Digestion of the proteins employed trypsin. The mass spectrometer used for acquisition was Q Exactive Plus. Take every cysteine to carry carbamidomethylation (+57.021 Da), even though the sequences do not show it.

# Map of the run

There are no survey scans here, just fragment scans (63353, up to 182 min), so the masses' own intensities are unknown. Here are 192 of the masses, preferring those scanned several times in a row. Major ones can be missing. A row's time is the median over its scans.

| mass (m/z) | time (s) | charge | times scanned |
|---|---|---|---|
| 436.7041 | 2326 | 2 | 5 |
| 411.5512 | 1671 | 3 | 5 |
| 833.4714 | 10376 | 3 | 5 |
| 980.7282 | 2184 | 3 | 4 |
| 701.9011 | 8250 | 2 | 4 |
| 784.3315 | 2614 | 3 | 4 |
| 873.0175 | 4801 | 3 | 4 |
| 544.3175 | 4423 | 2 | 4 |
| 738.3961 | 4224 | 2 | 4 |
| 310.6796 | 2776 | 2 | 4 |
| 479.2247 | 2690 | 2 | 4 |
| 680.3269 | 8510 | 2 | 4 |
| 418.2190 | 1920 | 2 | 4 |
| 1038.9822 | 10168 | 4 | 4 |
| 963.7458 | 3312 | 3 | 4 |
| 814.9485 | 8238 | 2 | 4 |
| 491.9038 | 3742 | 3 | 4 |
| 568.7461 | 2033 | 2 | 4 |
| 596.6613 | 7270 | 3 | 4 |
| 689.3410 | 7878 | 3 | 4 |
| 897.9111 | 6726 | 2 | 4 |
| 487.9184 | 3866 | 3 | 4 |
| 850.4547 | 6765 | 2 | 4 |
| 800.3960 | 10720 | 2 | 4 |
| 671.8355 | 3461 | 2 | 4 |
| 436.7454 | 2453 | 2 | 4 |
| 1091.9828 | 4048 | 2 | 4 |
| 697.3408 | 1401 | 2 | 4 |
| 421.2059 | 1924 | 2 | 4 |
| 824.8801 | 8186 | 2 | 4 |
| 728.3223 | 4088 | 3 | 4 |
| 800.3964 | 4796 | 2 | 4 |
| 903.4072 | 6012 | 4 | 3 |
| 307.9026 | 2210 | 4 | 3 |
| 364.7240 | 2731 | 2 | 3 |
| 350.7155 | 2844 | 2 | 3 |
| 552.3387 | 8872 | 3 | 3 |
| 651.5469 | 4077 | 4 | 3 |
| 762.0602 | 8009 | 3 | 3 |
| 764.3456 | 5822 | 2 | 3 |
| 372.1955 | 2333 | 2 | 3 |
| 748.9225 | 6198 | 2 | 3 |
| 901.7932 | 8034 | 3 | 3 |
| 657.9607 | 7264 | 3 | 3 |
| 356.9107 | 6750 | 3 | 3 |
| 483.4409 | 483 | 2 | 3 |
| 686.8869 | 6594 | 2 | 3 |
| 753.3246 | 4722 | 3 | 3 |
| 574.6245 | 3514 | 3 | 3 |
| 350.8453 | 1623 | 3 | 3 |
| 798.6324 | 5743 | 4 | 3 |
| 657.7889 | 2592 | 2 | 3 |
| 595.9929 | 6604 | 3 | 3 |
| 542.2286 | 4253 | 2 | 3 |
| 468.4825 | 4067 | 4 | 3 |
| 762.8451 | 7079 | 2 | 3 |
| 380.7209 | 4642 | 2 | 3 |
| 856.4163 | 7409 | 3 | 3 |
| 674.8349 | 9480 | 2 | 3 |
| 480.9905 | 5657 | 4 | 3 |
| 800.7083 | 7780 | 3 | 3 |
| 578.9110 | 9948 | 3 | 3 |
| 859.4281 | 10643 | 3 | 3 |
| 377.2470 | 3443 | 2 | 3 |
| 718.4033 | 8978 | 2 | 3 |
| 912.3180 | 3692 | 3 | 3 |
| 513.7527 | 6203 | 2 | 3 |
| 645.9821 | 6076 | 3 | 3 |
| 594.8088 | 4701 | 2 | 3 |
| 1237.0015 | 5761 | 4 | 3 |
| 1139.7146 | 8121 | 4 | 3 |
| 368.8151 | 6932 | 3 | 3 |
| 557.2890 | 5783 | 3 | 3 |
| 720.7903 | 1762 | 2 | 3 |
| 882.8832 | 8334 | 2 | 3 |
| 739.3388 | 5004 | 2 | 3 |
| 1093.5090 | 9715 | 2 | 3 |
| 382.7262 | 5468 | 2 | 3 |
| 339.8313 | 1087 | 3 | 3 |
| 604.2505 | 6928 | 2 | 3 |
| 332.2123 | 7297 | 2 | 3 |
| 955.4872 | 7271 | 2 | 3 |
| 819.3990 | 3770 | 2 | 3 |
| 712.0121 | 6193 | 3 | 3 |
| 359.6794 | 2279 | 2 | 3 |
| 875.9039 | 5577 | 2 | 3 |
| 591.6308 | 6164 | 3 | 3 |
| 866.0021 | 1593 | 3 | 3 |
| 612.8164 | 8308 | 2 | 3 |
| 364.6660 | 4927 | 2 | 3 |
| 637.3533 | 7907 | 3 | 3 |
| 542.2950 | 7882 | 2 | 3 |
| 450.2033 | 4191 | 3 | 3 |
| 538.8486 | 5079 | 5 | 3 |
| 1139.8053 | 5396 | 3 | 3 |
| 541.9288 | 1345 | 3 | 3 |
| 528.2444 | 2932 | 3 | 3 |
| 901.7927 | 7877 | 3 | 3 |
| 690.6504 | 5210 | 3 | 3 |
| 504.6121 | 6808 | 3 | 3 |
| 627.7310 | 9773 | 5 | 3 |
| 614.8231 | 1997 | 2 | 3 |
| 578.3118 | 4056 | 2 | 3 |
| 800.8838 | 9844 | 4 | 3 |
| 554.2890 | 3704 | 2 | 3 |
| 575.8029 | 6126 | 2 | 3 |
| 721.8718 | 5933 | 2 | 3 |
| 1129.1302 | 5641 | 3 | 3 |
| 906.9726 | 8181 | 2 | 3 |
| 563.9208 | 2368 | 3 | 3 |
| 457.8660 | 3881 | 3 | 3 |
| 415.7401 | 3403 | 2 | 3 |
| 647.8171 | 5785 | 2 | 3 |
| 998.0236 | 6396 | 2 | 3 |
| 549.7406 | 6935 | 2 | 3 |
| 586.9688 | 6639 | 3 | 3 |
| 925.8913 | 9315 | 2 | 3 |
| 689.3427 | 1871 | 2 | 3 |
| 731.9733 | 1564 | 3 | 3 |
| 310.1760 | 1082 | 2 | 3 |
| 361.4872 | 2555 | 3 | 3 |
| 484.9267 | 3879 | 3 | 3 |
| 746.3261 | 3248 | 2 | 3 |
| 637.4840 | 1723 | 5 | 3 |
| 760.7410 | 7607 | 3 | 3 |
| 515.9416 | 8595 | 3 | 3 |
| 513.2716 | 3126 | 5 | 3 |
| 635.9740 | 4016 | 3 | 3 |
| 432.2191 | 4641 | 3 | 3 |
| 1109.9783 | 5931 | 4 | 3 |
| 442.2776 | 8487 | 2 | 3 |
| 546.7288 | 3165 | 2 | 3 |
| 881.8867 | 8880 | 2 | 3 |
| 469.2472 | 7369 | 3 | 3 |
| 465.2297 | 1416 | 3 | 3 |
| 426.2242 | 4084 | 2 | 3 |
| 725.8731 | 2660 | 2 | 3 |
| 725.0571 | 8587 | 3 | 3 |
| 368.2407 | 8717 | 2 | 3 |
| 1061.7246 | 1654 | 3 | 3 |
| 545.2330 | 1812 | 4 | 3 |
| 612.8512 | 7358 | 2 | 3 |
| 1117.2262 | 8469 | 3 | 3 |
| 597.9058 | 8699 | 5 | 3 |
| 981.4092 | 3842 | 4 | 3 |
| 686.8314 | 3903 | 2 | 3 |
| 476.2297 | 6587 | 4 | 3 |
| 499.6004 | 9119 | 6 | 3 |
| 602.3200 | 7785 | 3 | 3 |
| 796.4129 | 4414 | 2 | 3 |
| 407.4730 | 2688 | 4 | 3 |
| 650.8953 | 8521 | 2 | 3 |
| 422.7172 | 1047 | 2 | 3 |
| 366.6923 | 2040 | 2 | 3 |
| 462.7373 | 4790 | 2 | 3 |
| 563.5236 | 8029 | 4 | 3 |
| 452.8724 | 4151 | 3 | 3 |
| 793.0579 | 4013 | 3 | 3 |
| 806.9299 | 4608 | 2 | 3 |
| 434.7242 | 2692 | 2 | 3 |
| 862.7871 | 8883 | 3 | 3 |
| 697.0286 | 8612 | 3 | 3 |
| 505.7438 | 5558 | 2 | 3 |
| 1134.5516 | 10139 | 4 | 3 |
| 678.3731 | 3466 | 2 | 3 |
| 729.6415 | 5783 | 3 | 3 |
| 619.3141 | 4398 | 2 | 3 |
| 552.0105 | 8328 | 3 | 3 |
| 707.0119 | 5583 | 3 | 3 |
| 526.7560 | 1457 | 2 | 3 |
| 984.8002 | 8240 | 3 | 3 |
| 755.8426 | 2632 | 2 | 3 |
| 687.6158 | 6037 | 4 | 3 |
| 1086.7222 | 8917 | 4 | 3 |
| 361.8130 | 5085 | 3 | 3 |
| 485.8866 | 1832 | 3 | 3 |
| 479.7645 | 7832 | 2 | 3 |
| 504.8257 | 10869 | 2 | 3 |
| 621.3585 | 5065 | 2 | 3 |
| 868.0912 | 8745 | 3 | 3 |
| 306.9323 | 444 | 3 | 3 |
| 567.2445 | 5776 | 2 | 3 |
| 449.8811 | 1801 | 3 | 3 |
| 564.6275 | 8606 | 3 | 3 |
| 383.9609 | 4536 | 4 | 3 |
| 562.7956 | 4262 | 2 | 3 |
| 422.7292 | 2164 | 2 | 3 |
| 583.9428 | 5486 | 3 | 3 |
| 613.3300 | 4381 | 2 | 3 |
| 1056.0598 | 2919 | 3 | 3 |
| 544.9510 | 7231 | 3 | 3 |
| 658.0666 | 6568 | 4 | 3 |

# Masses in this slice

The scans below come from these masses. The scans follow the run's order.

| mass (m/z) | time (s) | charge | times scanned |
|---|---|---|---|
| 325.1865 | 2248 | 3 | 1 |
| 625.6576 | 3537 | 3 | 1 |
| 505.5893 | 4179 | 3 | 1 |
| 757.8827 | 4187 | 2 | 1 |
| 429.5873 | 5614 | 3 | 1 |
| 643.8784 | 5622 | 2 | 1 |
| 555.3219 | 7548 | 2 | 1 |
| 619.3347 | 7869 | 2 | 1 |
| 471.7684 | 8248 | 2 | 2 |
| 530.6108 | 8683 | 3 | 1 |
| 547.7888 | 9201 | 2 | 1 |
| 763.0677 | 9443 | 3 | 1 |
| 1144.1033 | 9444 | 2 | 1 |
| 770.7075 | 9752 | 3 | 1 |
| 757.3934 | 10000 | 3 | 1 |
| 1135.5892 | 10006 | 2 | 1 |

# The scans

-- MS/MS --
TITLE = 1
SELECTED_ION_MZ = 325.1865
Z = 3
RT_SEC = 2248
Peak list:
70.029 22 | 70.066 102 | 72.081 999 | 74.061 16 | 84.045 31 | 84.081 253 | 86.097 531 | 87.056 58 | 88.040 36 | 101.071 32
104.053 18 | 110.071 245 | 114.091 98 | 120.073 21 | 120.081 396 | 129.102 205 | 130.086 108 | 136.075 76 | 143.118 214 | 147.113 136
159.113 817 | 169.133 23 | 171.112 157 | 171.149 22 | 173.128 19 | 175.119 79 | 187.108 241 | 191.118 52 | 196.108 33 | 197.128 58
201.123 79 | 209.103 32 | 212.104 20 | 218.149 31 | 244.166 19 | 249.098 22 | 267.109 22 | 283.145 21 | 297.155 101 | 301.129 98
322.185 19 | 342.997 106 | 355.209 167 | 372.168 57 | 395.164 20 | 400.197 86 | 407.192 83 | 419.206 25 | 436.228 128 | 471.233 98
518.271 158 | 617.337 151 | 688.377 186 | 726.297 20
Proposed peptide: SVVAVYHAK, 99%
Ions assigned: 147.113 y1; 74.061 y1++; 218.149 y2; 355.209 y3; 518.271 y4; 617.337 y5; 688.377 y6; 187.108 b2; 129.102 y1-H2O; 130.086 y1-NH3; 201.123 y2-NH3; 159.113 a2; 143.118 int VA-CO; 171.112 int VA; 209.103 int HA; 301.129 int YH; 372.168 int YHA; 400.197 int VYH; 471.233 int AVYH; 72.081 imm. V; 84.081 imm. K-NH3; 110.071 imm. H; 136.075 imm. Y

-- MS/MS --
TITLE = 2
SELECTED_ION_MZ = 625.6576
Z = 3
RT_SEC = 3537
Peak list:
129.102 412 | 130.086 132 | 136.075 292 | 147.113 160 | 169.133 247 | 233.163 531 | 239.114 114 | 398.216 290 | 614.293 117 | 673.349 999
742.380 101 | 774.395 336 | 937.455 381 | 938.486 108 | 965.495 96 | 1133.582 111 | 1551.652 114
Proposed peptide: FIHTDKPVYTPDQSVK, 90%
Ions assigned: 147.113 y1; 673.349 y6; 774.395 y7; 937.455 y8; 1133.582 y10; 398.216 b3; 614.293 b5; 742.380 b6; 129.102 y1-H2O; 130.086 y1-NH3; 233.163 a2; 239.114 int HT; 136.075 imm. Y

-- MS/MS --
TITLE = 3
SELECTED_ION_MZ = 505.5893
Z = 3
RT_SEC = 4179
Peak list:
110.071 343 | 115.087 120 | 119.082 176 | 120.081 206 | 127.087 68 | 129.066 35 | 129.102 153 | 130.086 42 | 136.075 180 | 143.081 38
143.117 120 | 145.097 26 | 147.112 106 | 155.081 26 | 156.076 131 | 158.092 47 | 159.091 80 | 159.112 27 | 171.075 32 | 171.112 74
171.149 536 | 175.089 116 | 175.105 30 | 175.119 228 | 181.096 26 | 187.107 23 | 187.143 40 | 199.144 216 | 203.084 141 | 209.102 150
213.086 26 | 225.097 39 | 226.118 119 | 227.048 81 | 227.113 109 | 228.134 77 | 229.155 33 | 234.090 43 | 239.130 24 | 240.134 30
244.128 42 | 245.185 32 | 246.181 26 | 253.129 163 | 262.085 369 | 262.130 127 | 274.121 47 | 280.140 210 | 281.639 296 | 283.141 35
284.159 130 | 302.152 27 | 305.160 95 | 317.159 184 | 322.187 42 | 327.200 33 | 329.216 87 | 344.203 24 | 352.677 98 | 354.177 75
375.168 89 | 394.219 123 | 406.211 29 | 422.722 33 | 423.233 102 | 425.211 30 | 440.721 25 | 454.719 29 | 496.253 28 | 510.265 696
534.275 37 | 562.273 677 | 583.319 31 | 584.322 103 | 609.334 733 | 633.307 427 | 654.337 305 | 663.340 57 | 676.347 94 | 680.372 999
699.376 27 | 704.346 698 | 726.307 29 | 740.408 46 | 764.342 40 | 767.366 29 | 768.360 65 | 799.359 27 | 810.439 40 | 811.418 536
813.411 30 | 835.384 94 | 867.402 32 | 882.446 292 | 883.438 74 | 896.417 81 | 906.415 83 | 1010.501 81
Proposed peptide: HAAPQGAAMAVSTFR, 99%
Ions assigned: 175.119 y1; 322.187 y2; 423.233 y3; 510.265 y4; 609.334 y5; 680.372 y6; 811.418 y7; 406.211 y7++; 882.446 y8; 1010.501 y10; 209.102 b2; 280.140 b3; 253.129 b5++; 562.273 b6; 281.639 b6++; 633.307 b7; 317.159 b7++; 704.346 b8; 352.677 b8++; 835.384 b9; 906.415 b10; 158.092 y1-NH3; 305.160 y2-NH3; 663.340 y6-NH3; 262.130 b3-H2O; 534.275 a6; 676.347 a8; 115.087 int AA-CO; 129.066 int GA; 143.081 int AA; 143.117 int AV-CO; 159.112 int VS-CO; 171.112 int AV; 175.089 int AM-CO; 187.107 int VS; 203.084 int AM; 226.118 int PQ; 240.134 int AAP; 274.121 int AAM; 283.141 int PQG; 302.152 int MAV; 354.177 int APQG; 425.211 int PQGAA; 110.071 imm. H; 120.081 imm. F

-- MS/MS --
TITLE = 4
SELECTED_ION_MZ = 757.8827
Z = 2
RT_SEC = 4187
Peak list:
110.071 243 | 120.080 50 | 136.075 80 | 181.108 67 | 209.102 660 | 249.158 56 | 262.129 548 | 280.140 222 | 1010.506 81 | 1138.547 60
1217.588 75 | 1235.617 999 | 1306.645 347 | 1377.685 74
Same neutral mass as scan 3, in a different charge state and at about the same time. Recurring here: scan 3's b2, b3 and y10.
Proposed peptide: HAAPQGAAMAVSTFR, 90%
Ions assigned: 1010.506 y10; 1138.547 y11; 1235.617 y12; 1306.645 y13; 1377.685 y14; 209.102 b2; 280.140 b3; 1217.588 y12-H2O; 262.129 b3-H2O; 181.108 a2; 110.071 imm. H; 120.080 imm. F

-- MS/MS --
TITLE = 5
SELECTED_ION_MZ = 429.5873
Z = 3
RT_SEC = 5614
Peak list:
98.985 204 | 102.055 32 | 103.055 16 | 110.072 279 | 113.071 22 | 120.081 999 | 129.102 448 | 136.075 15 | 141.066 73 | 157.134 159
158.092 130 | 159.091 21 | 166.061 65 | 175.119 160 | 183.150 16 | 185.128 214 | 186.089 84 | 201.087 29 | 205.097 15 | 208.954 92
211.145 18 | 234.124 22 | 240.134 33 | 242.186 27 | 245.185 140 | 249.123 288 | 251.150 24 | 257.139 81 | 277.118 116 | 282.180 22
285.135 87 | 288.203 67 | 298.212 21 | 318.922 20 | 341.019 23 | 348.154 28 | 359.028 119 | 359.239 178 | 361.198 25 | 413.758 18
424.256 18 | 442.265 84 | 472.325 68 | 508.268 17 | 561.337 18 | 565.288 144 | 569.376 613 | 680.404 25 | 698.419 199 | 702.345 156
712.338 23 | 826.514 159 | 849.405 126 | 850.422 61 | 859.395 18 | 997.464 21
Proposed peptide: FEALKEPLAIR, 99%
Ions assigned: 175.119 y1; 288.203 y2; 359.239 y3; 472.325 y4; 569.376 y5; 698.419 y6; 826.514 y7; 413.758 y7++; 277.118 b2; 348.154 b3; 158.092 y1-NH3; 680.404 y6-H2O; 561.337 y10-H2O++; 249.123 a2; 157.134 int AL-CO; 183.150 int PL-CO; 185.128 int AL; 201.087 int EA; 211.145 int PL; 242.186 int LK; 282.180 int PLA; 298.212 int LAI; 442.265 int EALK; 102.055 imm. E; 120.081 imm. F

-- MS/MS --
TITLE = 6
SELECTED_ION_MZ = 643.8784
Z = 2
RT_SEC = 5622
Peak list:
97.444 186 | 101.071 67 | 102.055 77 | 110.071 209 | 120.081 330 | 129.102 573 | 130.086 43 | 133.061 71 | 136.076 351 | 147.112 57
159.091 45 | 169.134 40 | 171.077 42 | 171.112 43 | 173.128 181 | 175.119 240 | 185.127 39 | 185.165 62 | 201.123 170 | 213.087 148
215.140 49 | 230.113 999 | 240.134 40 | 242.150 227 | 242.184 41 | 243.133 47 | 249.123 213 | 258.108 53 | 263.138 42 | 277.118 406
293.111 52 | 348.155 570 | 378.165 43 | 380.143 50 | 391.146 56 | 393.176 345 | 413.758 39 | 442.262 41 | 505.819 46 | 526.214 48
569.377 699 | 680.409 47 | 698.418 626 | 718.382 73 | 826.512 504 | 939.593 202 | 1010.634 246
The same neutral mass as scan 5, at another charge and at about the same time. The peaks in common include that scan's b2, b3, y1, y5, y6, y7 and y7++.
Proposed peptide: FEALKEPLAIR, 99%
Ions assigned: 175.119 y1; 569.377 y5; 698.418 y6; 826.512 y7; 413.758 y7++; 939.593 y8; 1010.634 y9; 505.819 y9++; 277.118 b2; 348.155 b3; 718.382 b6; 680.409 y6-H2O; 249.123 a2; 185.127 int AL; 242.184 int LK; 442.262 int EALK; 102.055 imm. E; 120.081 imm. F

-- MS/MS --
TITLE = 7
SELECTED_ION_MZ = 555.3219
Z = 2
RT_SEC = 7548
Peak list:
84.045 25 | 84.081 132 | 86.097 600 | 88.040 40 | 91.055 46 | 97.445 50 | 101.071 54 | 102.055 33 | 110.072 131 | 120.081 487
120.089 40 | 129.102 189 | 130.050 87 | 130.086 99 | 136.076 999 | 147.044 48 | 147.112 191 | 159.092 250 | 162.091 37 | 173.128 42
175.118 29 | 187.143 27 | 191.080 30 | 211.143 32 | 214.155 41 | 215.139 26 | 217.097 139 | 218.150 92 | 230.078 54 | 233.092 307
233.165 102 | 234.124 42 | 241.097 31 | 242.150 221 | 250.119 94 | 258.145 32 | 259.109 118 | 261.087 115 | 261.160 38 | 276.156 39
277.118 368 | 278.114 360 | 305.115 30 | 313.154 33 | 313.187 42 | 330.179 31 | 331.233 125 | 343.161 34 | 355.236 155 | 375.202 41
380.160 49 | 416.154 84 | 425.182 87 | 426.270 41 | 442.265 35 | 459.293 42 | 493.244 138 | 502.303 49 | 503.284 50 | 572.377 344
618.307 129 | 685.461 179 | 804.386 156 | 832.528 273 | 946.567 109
Proposed peptide: YNFILQIAK, 99%
Ions assigned: 147.112 y1; 218.150 y2; 331.233 y3; 459.293 y4; 572.377 y5; 685.461 y6; 832.528 y7; 946.567 y8; 278.114 b2; 425.182 b3; 129.102 y1-H2O; 130.086 y1-NH3; 442.265 y4-NH3; 261.087 b2-NH3; 250.119 a2; 214.155 int LQ-CO; 233.165 int FI-CO; 242.150 int LQ; 261.160 int FI; 313.187 int QIA; 355.236 int ILQ; 375.202 int NFI; 426.270 int LQIA; 502.303 int FILQ; 84.045 imm. Q-NH3; 84.081 imm. K-NH3; 86.097 imm. L/I; 101.071 imm. Q; 120.081 imm. F; 136.076 imm. Y

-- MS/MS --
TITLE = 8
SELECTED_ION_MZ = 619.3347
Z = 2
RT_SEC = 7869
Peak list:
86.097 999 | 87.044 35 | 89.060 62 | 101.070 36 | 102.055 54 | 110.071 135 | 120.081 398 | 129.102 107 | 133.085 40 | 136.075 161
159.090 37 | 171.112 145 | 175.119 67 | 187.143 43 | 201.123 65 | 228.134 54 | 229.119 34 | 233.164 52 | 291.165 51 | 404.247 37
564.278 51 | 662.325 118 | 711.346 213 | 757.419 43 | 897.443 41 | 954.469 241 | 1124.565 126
Proposed peptide: IGLGSVFCLSGK, 99%
Ions assigned: 291.165 y3; 404.247 y4; 564.278 y5; 711.346 y6; 897.443 y8; 954.469 y9; 1124.565 y11; 171.112 b2; 129.102 y1-H2O; 201.123 int LS; 228.134 int GLG; 86.097 imm. L/I; 120.081 imm. F

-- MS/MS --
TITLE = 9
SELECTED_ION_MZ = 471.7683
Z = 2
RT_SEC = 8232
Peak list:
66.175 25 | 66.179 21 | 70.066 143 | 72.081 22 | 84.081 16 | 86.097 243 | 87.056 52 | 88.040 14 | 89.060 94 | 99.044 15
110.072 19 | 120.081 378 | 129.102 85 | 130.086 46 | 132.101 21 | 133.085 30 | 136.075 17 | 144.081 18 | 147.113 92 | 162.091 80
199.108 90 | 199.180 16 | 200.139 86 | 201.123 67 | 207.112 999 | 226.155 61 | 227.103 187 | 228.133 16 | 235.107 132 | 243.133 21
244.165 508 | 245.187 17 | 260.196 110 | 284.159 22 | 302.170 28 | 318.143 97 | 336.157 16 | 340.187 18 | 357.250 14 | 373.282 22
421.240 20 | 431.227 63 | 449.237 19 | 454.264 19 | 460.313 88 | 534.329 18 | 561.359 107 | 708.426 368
Proposed peptide: SFFTSLLK, 99%
Ions assigned: 147.113 y1; 260.196 y2; 373.282 y3; 460.313 y4; 561.359 y5; 708.426 y6; 235.107 b2; 129.102 y1-H2O; 130.086 y1-NH3; 207.112 a2; 201.123 int SL; 284.159 int TSL-H2O; 302.170 int TSL; 318.143 int FTS-H2O; 336.157 int FTS; 449.237 int FTSL; 84.081 imm. K-NH3; 86.097 imm. L/I; 120.081 imm. F

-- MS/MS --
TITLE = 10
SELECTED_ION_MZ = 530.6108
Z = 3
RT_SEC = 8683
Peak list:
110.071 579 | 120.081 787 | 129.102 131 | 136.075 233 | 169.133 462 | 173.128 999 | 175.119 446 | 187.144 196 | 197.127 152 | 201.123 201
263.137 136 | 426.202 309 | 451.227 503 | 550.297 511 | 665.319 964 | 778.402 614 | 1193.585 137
Proposed peptide: SLPVNDSVLDVFER, 99%
Ions assigned: 175.119 y1; 451.227 y3; 550.297 y4; 665.319 y5; 778.402 y6; 1193.585 y10; 201.123 b2; 173.128 a2; 169.133 int PV-CO; 197.127 int PV; 120.081 imm. F

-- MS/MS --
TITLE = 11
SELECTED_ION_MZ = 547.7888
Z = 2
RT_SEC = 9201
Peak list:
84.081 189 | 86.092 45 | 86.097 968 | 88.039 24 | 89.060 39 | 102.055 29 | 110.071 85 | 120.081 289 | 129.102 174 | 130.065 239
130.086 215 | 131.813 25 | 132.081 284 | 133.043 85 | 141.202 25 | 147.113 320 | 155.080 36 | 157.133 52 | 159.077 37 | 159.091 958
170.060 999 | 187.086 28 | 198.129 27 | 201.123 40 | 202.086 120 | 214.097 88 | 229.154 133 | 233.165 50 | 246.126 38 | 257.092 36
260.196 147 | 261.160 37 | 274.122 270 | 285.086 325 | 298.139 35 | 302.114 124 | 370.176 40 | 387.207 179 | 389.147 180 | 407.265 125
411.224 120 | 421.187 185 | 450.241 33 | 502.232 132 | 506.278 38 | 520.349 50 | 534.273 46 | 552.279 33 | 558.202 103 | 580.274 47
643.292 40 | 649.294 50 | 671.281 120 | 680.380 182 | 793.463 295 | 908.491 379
Proposed peptide: WDLCLFIK, 99%
Ions assigned: 147.113 y1; 260.196 y2; 407.265 y3; 520.349 y4; 680.380 y5; 793.463 y6; 908.491 y7; 302.114 b2; 129.102 y1-H2O; 130.086 y1-NH3; 274.122 a2; 233.165 int LF-CO; 261.160 int LF; 387.207 int LCL; 389.147 int DLC; 421.187 int CLF; 502.232 int DLCL; 534.273 int LCLF; 84.081 imm. K-NH3; 86.097 imm. L/I; 88.039 imm. D; 120.081 imm. F; 133.043 imm. C(cam); 159.091 imm. W

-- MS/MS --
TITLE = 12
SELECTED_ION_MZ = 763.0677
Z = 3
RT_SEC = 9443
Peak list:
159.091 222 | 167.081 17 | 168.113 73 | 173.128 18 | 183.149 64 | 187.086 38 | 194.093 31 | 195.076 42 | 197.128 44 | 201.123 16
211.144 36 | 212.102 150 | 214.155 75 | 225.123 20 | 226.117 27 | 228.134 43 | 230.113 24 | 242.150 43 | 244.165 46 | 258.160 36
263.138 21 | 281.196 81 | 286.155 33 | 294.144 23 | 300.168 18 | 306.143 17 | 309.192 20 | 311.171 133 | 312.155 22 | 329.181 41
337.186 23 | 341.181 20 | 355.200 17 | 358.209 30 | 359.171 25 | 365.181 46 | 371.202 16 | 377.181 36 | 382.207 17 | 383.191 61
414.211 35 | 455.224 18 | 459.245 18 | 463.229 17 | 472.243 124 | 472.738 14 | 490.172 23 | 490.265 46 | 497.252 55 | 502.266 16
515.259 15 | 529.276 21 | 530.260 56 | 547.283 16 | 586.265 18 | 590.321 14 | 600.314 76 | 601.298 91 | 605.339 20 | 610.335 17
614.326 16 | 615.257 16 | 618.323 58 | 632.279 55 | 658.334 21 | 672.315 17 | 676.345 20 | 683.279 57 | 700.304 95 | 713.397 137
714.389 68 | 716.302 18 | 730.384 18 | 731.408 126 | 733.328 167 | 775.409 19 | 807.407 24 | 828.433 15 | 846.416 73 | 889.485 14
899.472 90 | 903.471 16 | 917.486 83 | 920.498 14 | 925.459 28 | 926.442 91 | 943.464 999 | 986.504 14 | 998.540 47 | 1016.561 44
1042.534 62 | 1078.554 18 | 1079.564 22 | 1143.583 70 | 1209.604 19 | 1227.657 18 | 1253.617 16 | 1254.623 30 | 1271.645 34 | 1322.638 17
Proposed peptide: QLSAFAIWVQTVPLTCNNPK, 99%
Ions assigned: 244.165 y2; 358.209 y3; 632.279 y5; 733.328 y6; 846.416 y7; 943.464 y8; 1042.534 y9; 1143.583 y10; 1271.645 y11; 242.150 b2; 329.181 b3; 547.283 b5; 618.323 b6; 731.408 b7; 917.486 b8; 1016.561 b9; 341.181 y3-NH3; 455.224 y4-NH3; 615.257 y5-NH3; 716.302 y6-NH3; 925.459 y8-H2O; 926.442 y8-NH3; 463.229 y8-H2O++; 1254.623 y11-NH3; 225.123 b2-NH3; 311.171 b3-H2O; 312.155 b3-NH3; 382.207 b4-H2O; 383.191 b4-NH3; 529.276 b5-H2O; 530.260 b5-NH3; 600.314 b6-H2O; 601.298 b6-NH3; 713.397 b7-H2O; 899.472 b8-H2O; 998.540 b9-H2O; 1227.657 b11-H2O; 214.155 a2; 173.128 int LS-CO; 183.149 int PL-CO; 197.128 int VP; 201.123 int LS; 211.144 int PL; 212.102 int NP; 228.134 int VQ; 230.113 int QT; 258.160 int WV-CO; 286.155 int WV; 300.168 int IW; 306.143 int SAF; 377.181 int SAFA; 414.211 int WVQ; 490.172 int TCNN; 515.259 int WVQT; 586.265 int PLTCN; 700.304 int PLTCNN; 159.091 imm. W

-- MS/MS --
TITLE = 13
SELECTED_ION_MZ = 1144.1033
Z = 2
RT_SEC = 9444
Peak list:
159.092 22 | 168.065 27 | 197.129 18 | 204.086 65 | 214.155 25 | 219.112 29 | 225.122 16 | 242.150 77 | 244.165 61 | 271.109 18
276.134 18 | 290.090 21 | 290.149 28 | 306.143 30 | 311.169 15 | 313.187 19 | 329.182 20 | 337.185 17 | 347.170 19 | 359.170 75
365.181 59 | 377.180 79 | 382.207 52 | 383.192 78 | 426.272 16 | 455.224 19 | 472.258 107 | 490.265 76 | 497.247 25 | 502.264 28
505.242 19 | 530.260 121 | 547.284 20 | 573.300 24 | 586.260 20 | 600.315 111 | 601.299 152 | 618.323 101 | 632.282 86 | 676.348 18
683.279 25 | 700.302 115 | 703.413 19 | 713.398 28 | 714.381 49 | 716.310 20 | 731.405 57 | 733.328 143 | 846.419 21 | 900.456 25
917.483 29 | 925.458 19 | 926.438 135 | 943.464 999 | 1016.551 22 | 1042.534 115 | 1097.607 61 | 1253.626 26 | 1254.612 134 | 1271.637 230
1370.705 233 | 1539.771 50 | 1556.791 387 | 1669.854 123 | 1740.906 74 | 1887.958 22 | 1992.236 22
Same neutral mass as scan 12, in a different charge state and at about the same time. Shared peaks include that scan's b9, y2, y5, y6, y7, y8, y9 and y11.
Proposed peptide: QLSAFAIWVQTVPLTCNNPK, 99%
Ions assigned: 244.165 y2; 472.258 y4; 632.282 y5; 733.328 y6; 846.419 y7; 943.464 y8; 1042.534 y9; 1271.637 y11; 1370.705 y12; 1556.791 y13; 1669.854 y14; 1740.906 y15; 1887.958 y16; 242.150 b2; 329.182 b3; 547.284 b5; 618.323 b6; 731.405 b7; 917.483 b8; 1016.551 b9; 455.224 y4-NH3; 716.310 y6-NH3; 925.458 y8-H2O; 926.438 y8-NH3; 1253.626 y11-H2O; 1254.612 y11-NH3; 1539.771 y13-NH3; 225.122 b2-NH3; 311.169 b3-H2O; 382.207 b4-H2O; 383.192 b4-NH3; 530.260 b5-NH3; 600.315 b6-H2O; 601.299 b6-NH3; 713.398 b7-H2O; 714.381 b7-NH3; 900.456 b8-NH3; 214.155 a2; 703.413 a7; 197.129 int VP; 219.112 int AF; 290.149 int AFA; 306.143 int SAF; 377.180 int SAFA; 586.260 int PLTCN; 700.302 int PLTCNN; 159.092 imm. W

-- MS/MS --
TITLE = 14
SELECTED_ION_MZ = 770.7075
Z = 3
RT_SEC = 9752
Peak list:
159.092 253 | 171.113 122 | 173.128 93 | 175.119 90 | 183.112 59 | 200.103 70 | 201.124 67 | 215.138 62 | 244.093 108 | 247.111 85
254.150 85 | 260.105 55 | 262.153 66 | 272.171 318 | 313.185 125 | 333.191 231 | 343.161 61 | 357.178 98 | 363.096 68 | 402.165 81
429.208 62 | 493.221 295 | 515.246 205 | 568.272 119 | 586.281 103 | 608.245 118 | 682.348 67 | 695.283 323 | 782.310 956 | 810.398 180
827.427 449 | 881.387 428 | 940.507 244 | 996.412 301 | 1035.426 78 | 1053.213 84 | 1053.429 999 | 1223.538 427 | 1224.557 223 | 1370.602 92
Proposed peptide: ISANELAQLFGLGDVSSDCWK, 98%
Ions assigned: 333.191 y2; 493.221 y3; 247.111 y3++; 608.245 y4; 695.283 y5; 782.310 y6; 881.387 y7; 996.412 y8; 1053.429 y9; 1223.538 y11; 1370.602 y12; 201.124 b2; 515.246 b5; 827.427 b8; 940.507 b9; 1035.426 y9-H2O; 183.112 b2-H2O; 254.150 b3-H2O; 682.348 b7-NH3; 810.398 b8-NH3; 173.128 a2; 171.113 int GL; 200.103 int AQ; 244.093 int NE; 313.185 int LAQ; 343.161 int GLGD; 357.178 int NEL; 363.096 int SDC; 159.092 imm. W

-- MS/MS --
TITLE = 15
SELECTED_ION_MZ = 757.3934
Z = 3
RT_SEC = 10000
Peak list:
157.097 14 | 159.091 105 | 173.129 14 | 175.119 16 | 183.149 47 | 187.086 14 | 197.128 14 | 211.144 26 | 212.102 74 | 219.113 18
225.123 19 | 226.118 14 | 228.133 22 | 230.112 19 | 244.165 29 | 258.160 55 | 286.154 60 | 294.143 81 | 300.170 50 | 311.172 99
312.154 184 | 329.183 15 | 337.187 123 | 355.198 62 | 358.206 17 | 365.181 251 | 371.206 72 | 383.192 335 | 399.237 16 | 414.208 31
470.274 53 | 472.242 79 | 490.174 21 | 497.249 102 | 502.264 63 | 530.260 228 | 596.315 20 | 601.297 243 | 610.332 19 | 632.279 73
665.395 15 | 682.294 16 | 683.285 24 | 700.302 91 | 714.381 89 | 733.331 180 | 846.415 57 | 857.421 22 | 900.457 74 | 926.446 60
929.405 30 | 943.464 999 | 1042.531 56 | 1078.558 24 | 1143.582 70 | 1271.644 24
Compared with scan 12, this peptide measures about 17.02 Da lighter. Recurring here: that scan's y3, y5, y6, y7, y8, y9, y10 and y11. Shifted by that mass: that scan's b2 to 225.123, b3 to 312.154, b5 to 530.260, b6 to 601.297, b7 to 714.381.
Proposed peptide: (-17.03)-QLSAFAIWVQTVPLTCNNPK, 99%
Ions assigned: 244.165 y2; 358.206 y3; 632.279 y5; 733.331 y6; 846.415 y7; 943.464 y8; 472.242 y8++; 1042.531 y9; 1143.582 y10; 1271.644 y11; 225.123 b2; 312.154 b3; 383.192 b4; 530.260 b5; 601.297 b6; 714.381 b7; 900.457 b8; 926.446 y8-NH3; 294.143 b3-H2O; 365.181 b4-H2O; 197.128 a2; 355.198 a4; 502.264 a5; 183.149 int PL-CO; 211.144 int PL; 212.102 int NP; 219.113 int AF; 228.133 int VQ; 230.112 int QT; 258.160 int WV-CO; 286.154 int WV; 300.170 int IW; 311.172 int VQT-H2O; 329.183 int VQT; 371.206 int AIW; 399.237 int IWV; 470.274 int AIWV; 490.174 int TCNN; 159.091 imm. W

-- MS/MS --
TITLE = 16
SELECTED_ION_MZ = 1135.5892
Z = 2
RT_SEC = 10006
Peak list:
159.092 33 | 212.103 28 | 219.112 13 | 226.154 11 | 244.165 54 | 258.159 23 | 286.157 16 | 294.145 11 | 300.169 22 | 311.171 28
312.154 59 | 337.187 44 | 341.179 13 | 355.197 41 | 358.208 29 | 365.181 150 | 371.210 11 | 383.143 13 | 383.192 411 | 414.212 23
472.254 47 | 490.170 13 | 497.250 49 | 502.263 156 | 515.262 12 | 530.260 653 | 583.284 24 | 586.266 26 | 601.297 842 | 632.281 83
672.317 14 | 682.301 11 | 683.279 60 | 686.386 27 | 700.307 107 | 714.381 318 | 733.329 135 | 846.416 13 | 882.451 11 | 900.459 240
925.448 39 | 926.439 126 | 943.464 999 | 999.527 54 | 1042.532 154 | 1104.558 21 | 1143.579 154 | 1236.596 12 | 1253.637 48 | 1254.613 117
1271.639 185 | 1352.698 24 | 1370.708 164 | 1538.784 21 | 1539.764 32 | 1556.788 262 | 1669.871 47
The same neutral mass as scan 15, in a different charge state and at about the same time. Shared peaks include that scan's y3, y5, y6, y7, y8, y9, y10 and y11.
Proposed peptide: (-17.03)-QLSAFAIWVQTVPLTCNNPK, 99%
Ions assigned: 244.165 y2; 358.208 y3; 472.254 y4; 632.281 y5; 733.329 y6; 846.416 y7; 943.464 y8; 1042.532 y9; 1143.579 y10; 1271.639 y11; 1370.708 y12; 1556.788 y13; 1669.871 y14; 312.154 b3; 383.192 b4; 530.260 b5; 601.297 b6; 714.381 b7; 900.459 b8; 999.527 b9; 226.154 y2-H2O; 341.179 y3-NH3; 925.448 y8-H2O; 926.439 y8-NH3; 1253.637 y11-H2O; 1254.613 y11-NH3; 1352.698 y12-H2O; 1538.784 y13-H2O; 1539.764 y13-NH3; 294.145 b3-H2O; 365.181 b4-H2O; 583.284 b6-H2O; 882.451 b8-H2O; 355.197 a4; 502.263 a5; 686.386 a7; 212.103 int NP; 219.112 int AF; 258.159 int WV-CO; 286.157 int WV; 300.169 int IW; 371.210 int AIW; 414.212 int WVQ; 490.170 int TCNN; 515.262 int WVQT; 586.266 int PLTCN; 700.307 int PLTCNN; 159.092 imm. W

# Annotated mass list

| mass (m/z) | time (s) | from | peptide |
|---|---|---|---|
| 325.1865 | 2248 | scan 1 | SVVAVYHAK |
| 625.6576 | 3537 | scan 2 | FIHTDKPVYTPDQSVK |
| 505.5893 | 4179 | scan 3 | HAAPQGAAMAVSTFR |
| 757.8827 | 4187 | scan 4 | HAAPQGAAMAVSTFR |
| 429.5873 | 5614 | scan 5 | FEALKEPLAIR |
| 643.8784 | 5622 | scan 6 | FEALKEPLAIR |
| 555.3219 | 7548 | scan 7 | YNFILQIAK |
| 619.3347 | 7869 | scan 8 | IGLGSVFCLSGK |
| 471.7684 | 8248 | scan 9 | SFFTSLLK |
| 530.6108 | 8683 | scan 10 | SLPVNDSVLDVFER |
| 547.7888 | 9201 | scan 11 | WDLCLFIK |
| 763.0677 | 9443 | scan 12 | QLSAFAIWVQTVPLTCNNPK |
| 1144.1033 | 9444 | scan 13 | QLSAFAIWVQTVPLTCNNPK |
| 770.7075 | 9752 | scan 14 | ISANELAQLFGLGDVSSDCWK |
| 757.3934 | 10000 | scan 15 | (-17.03)-QLSAFAIWVQTVPLTCNNPK |
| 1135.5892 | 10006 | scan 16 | (-17.03)-QLSAFAIWVQTVPLTCNNPK |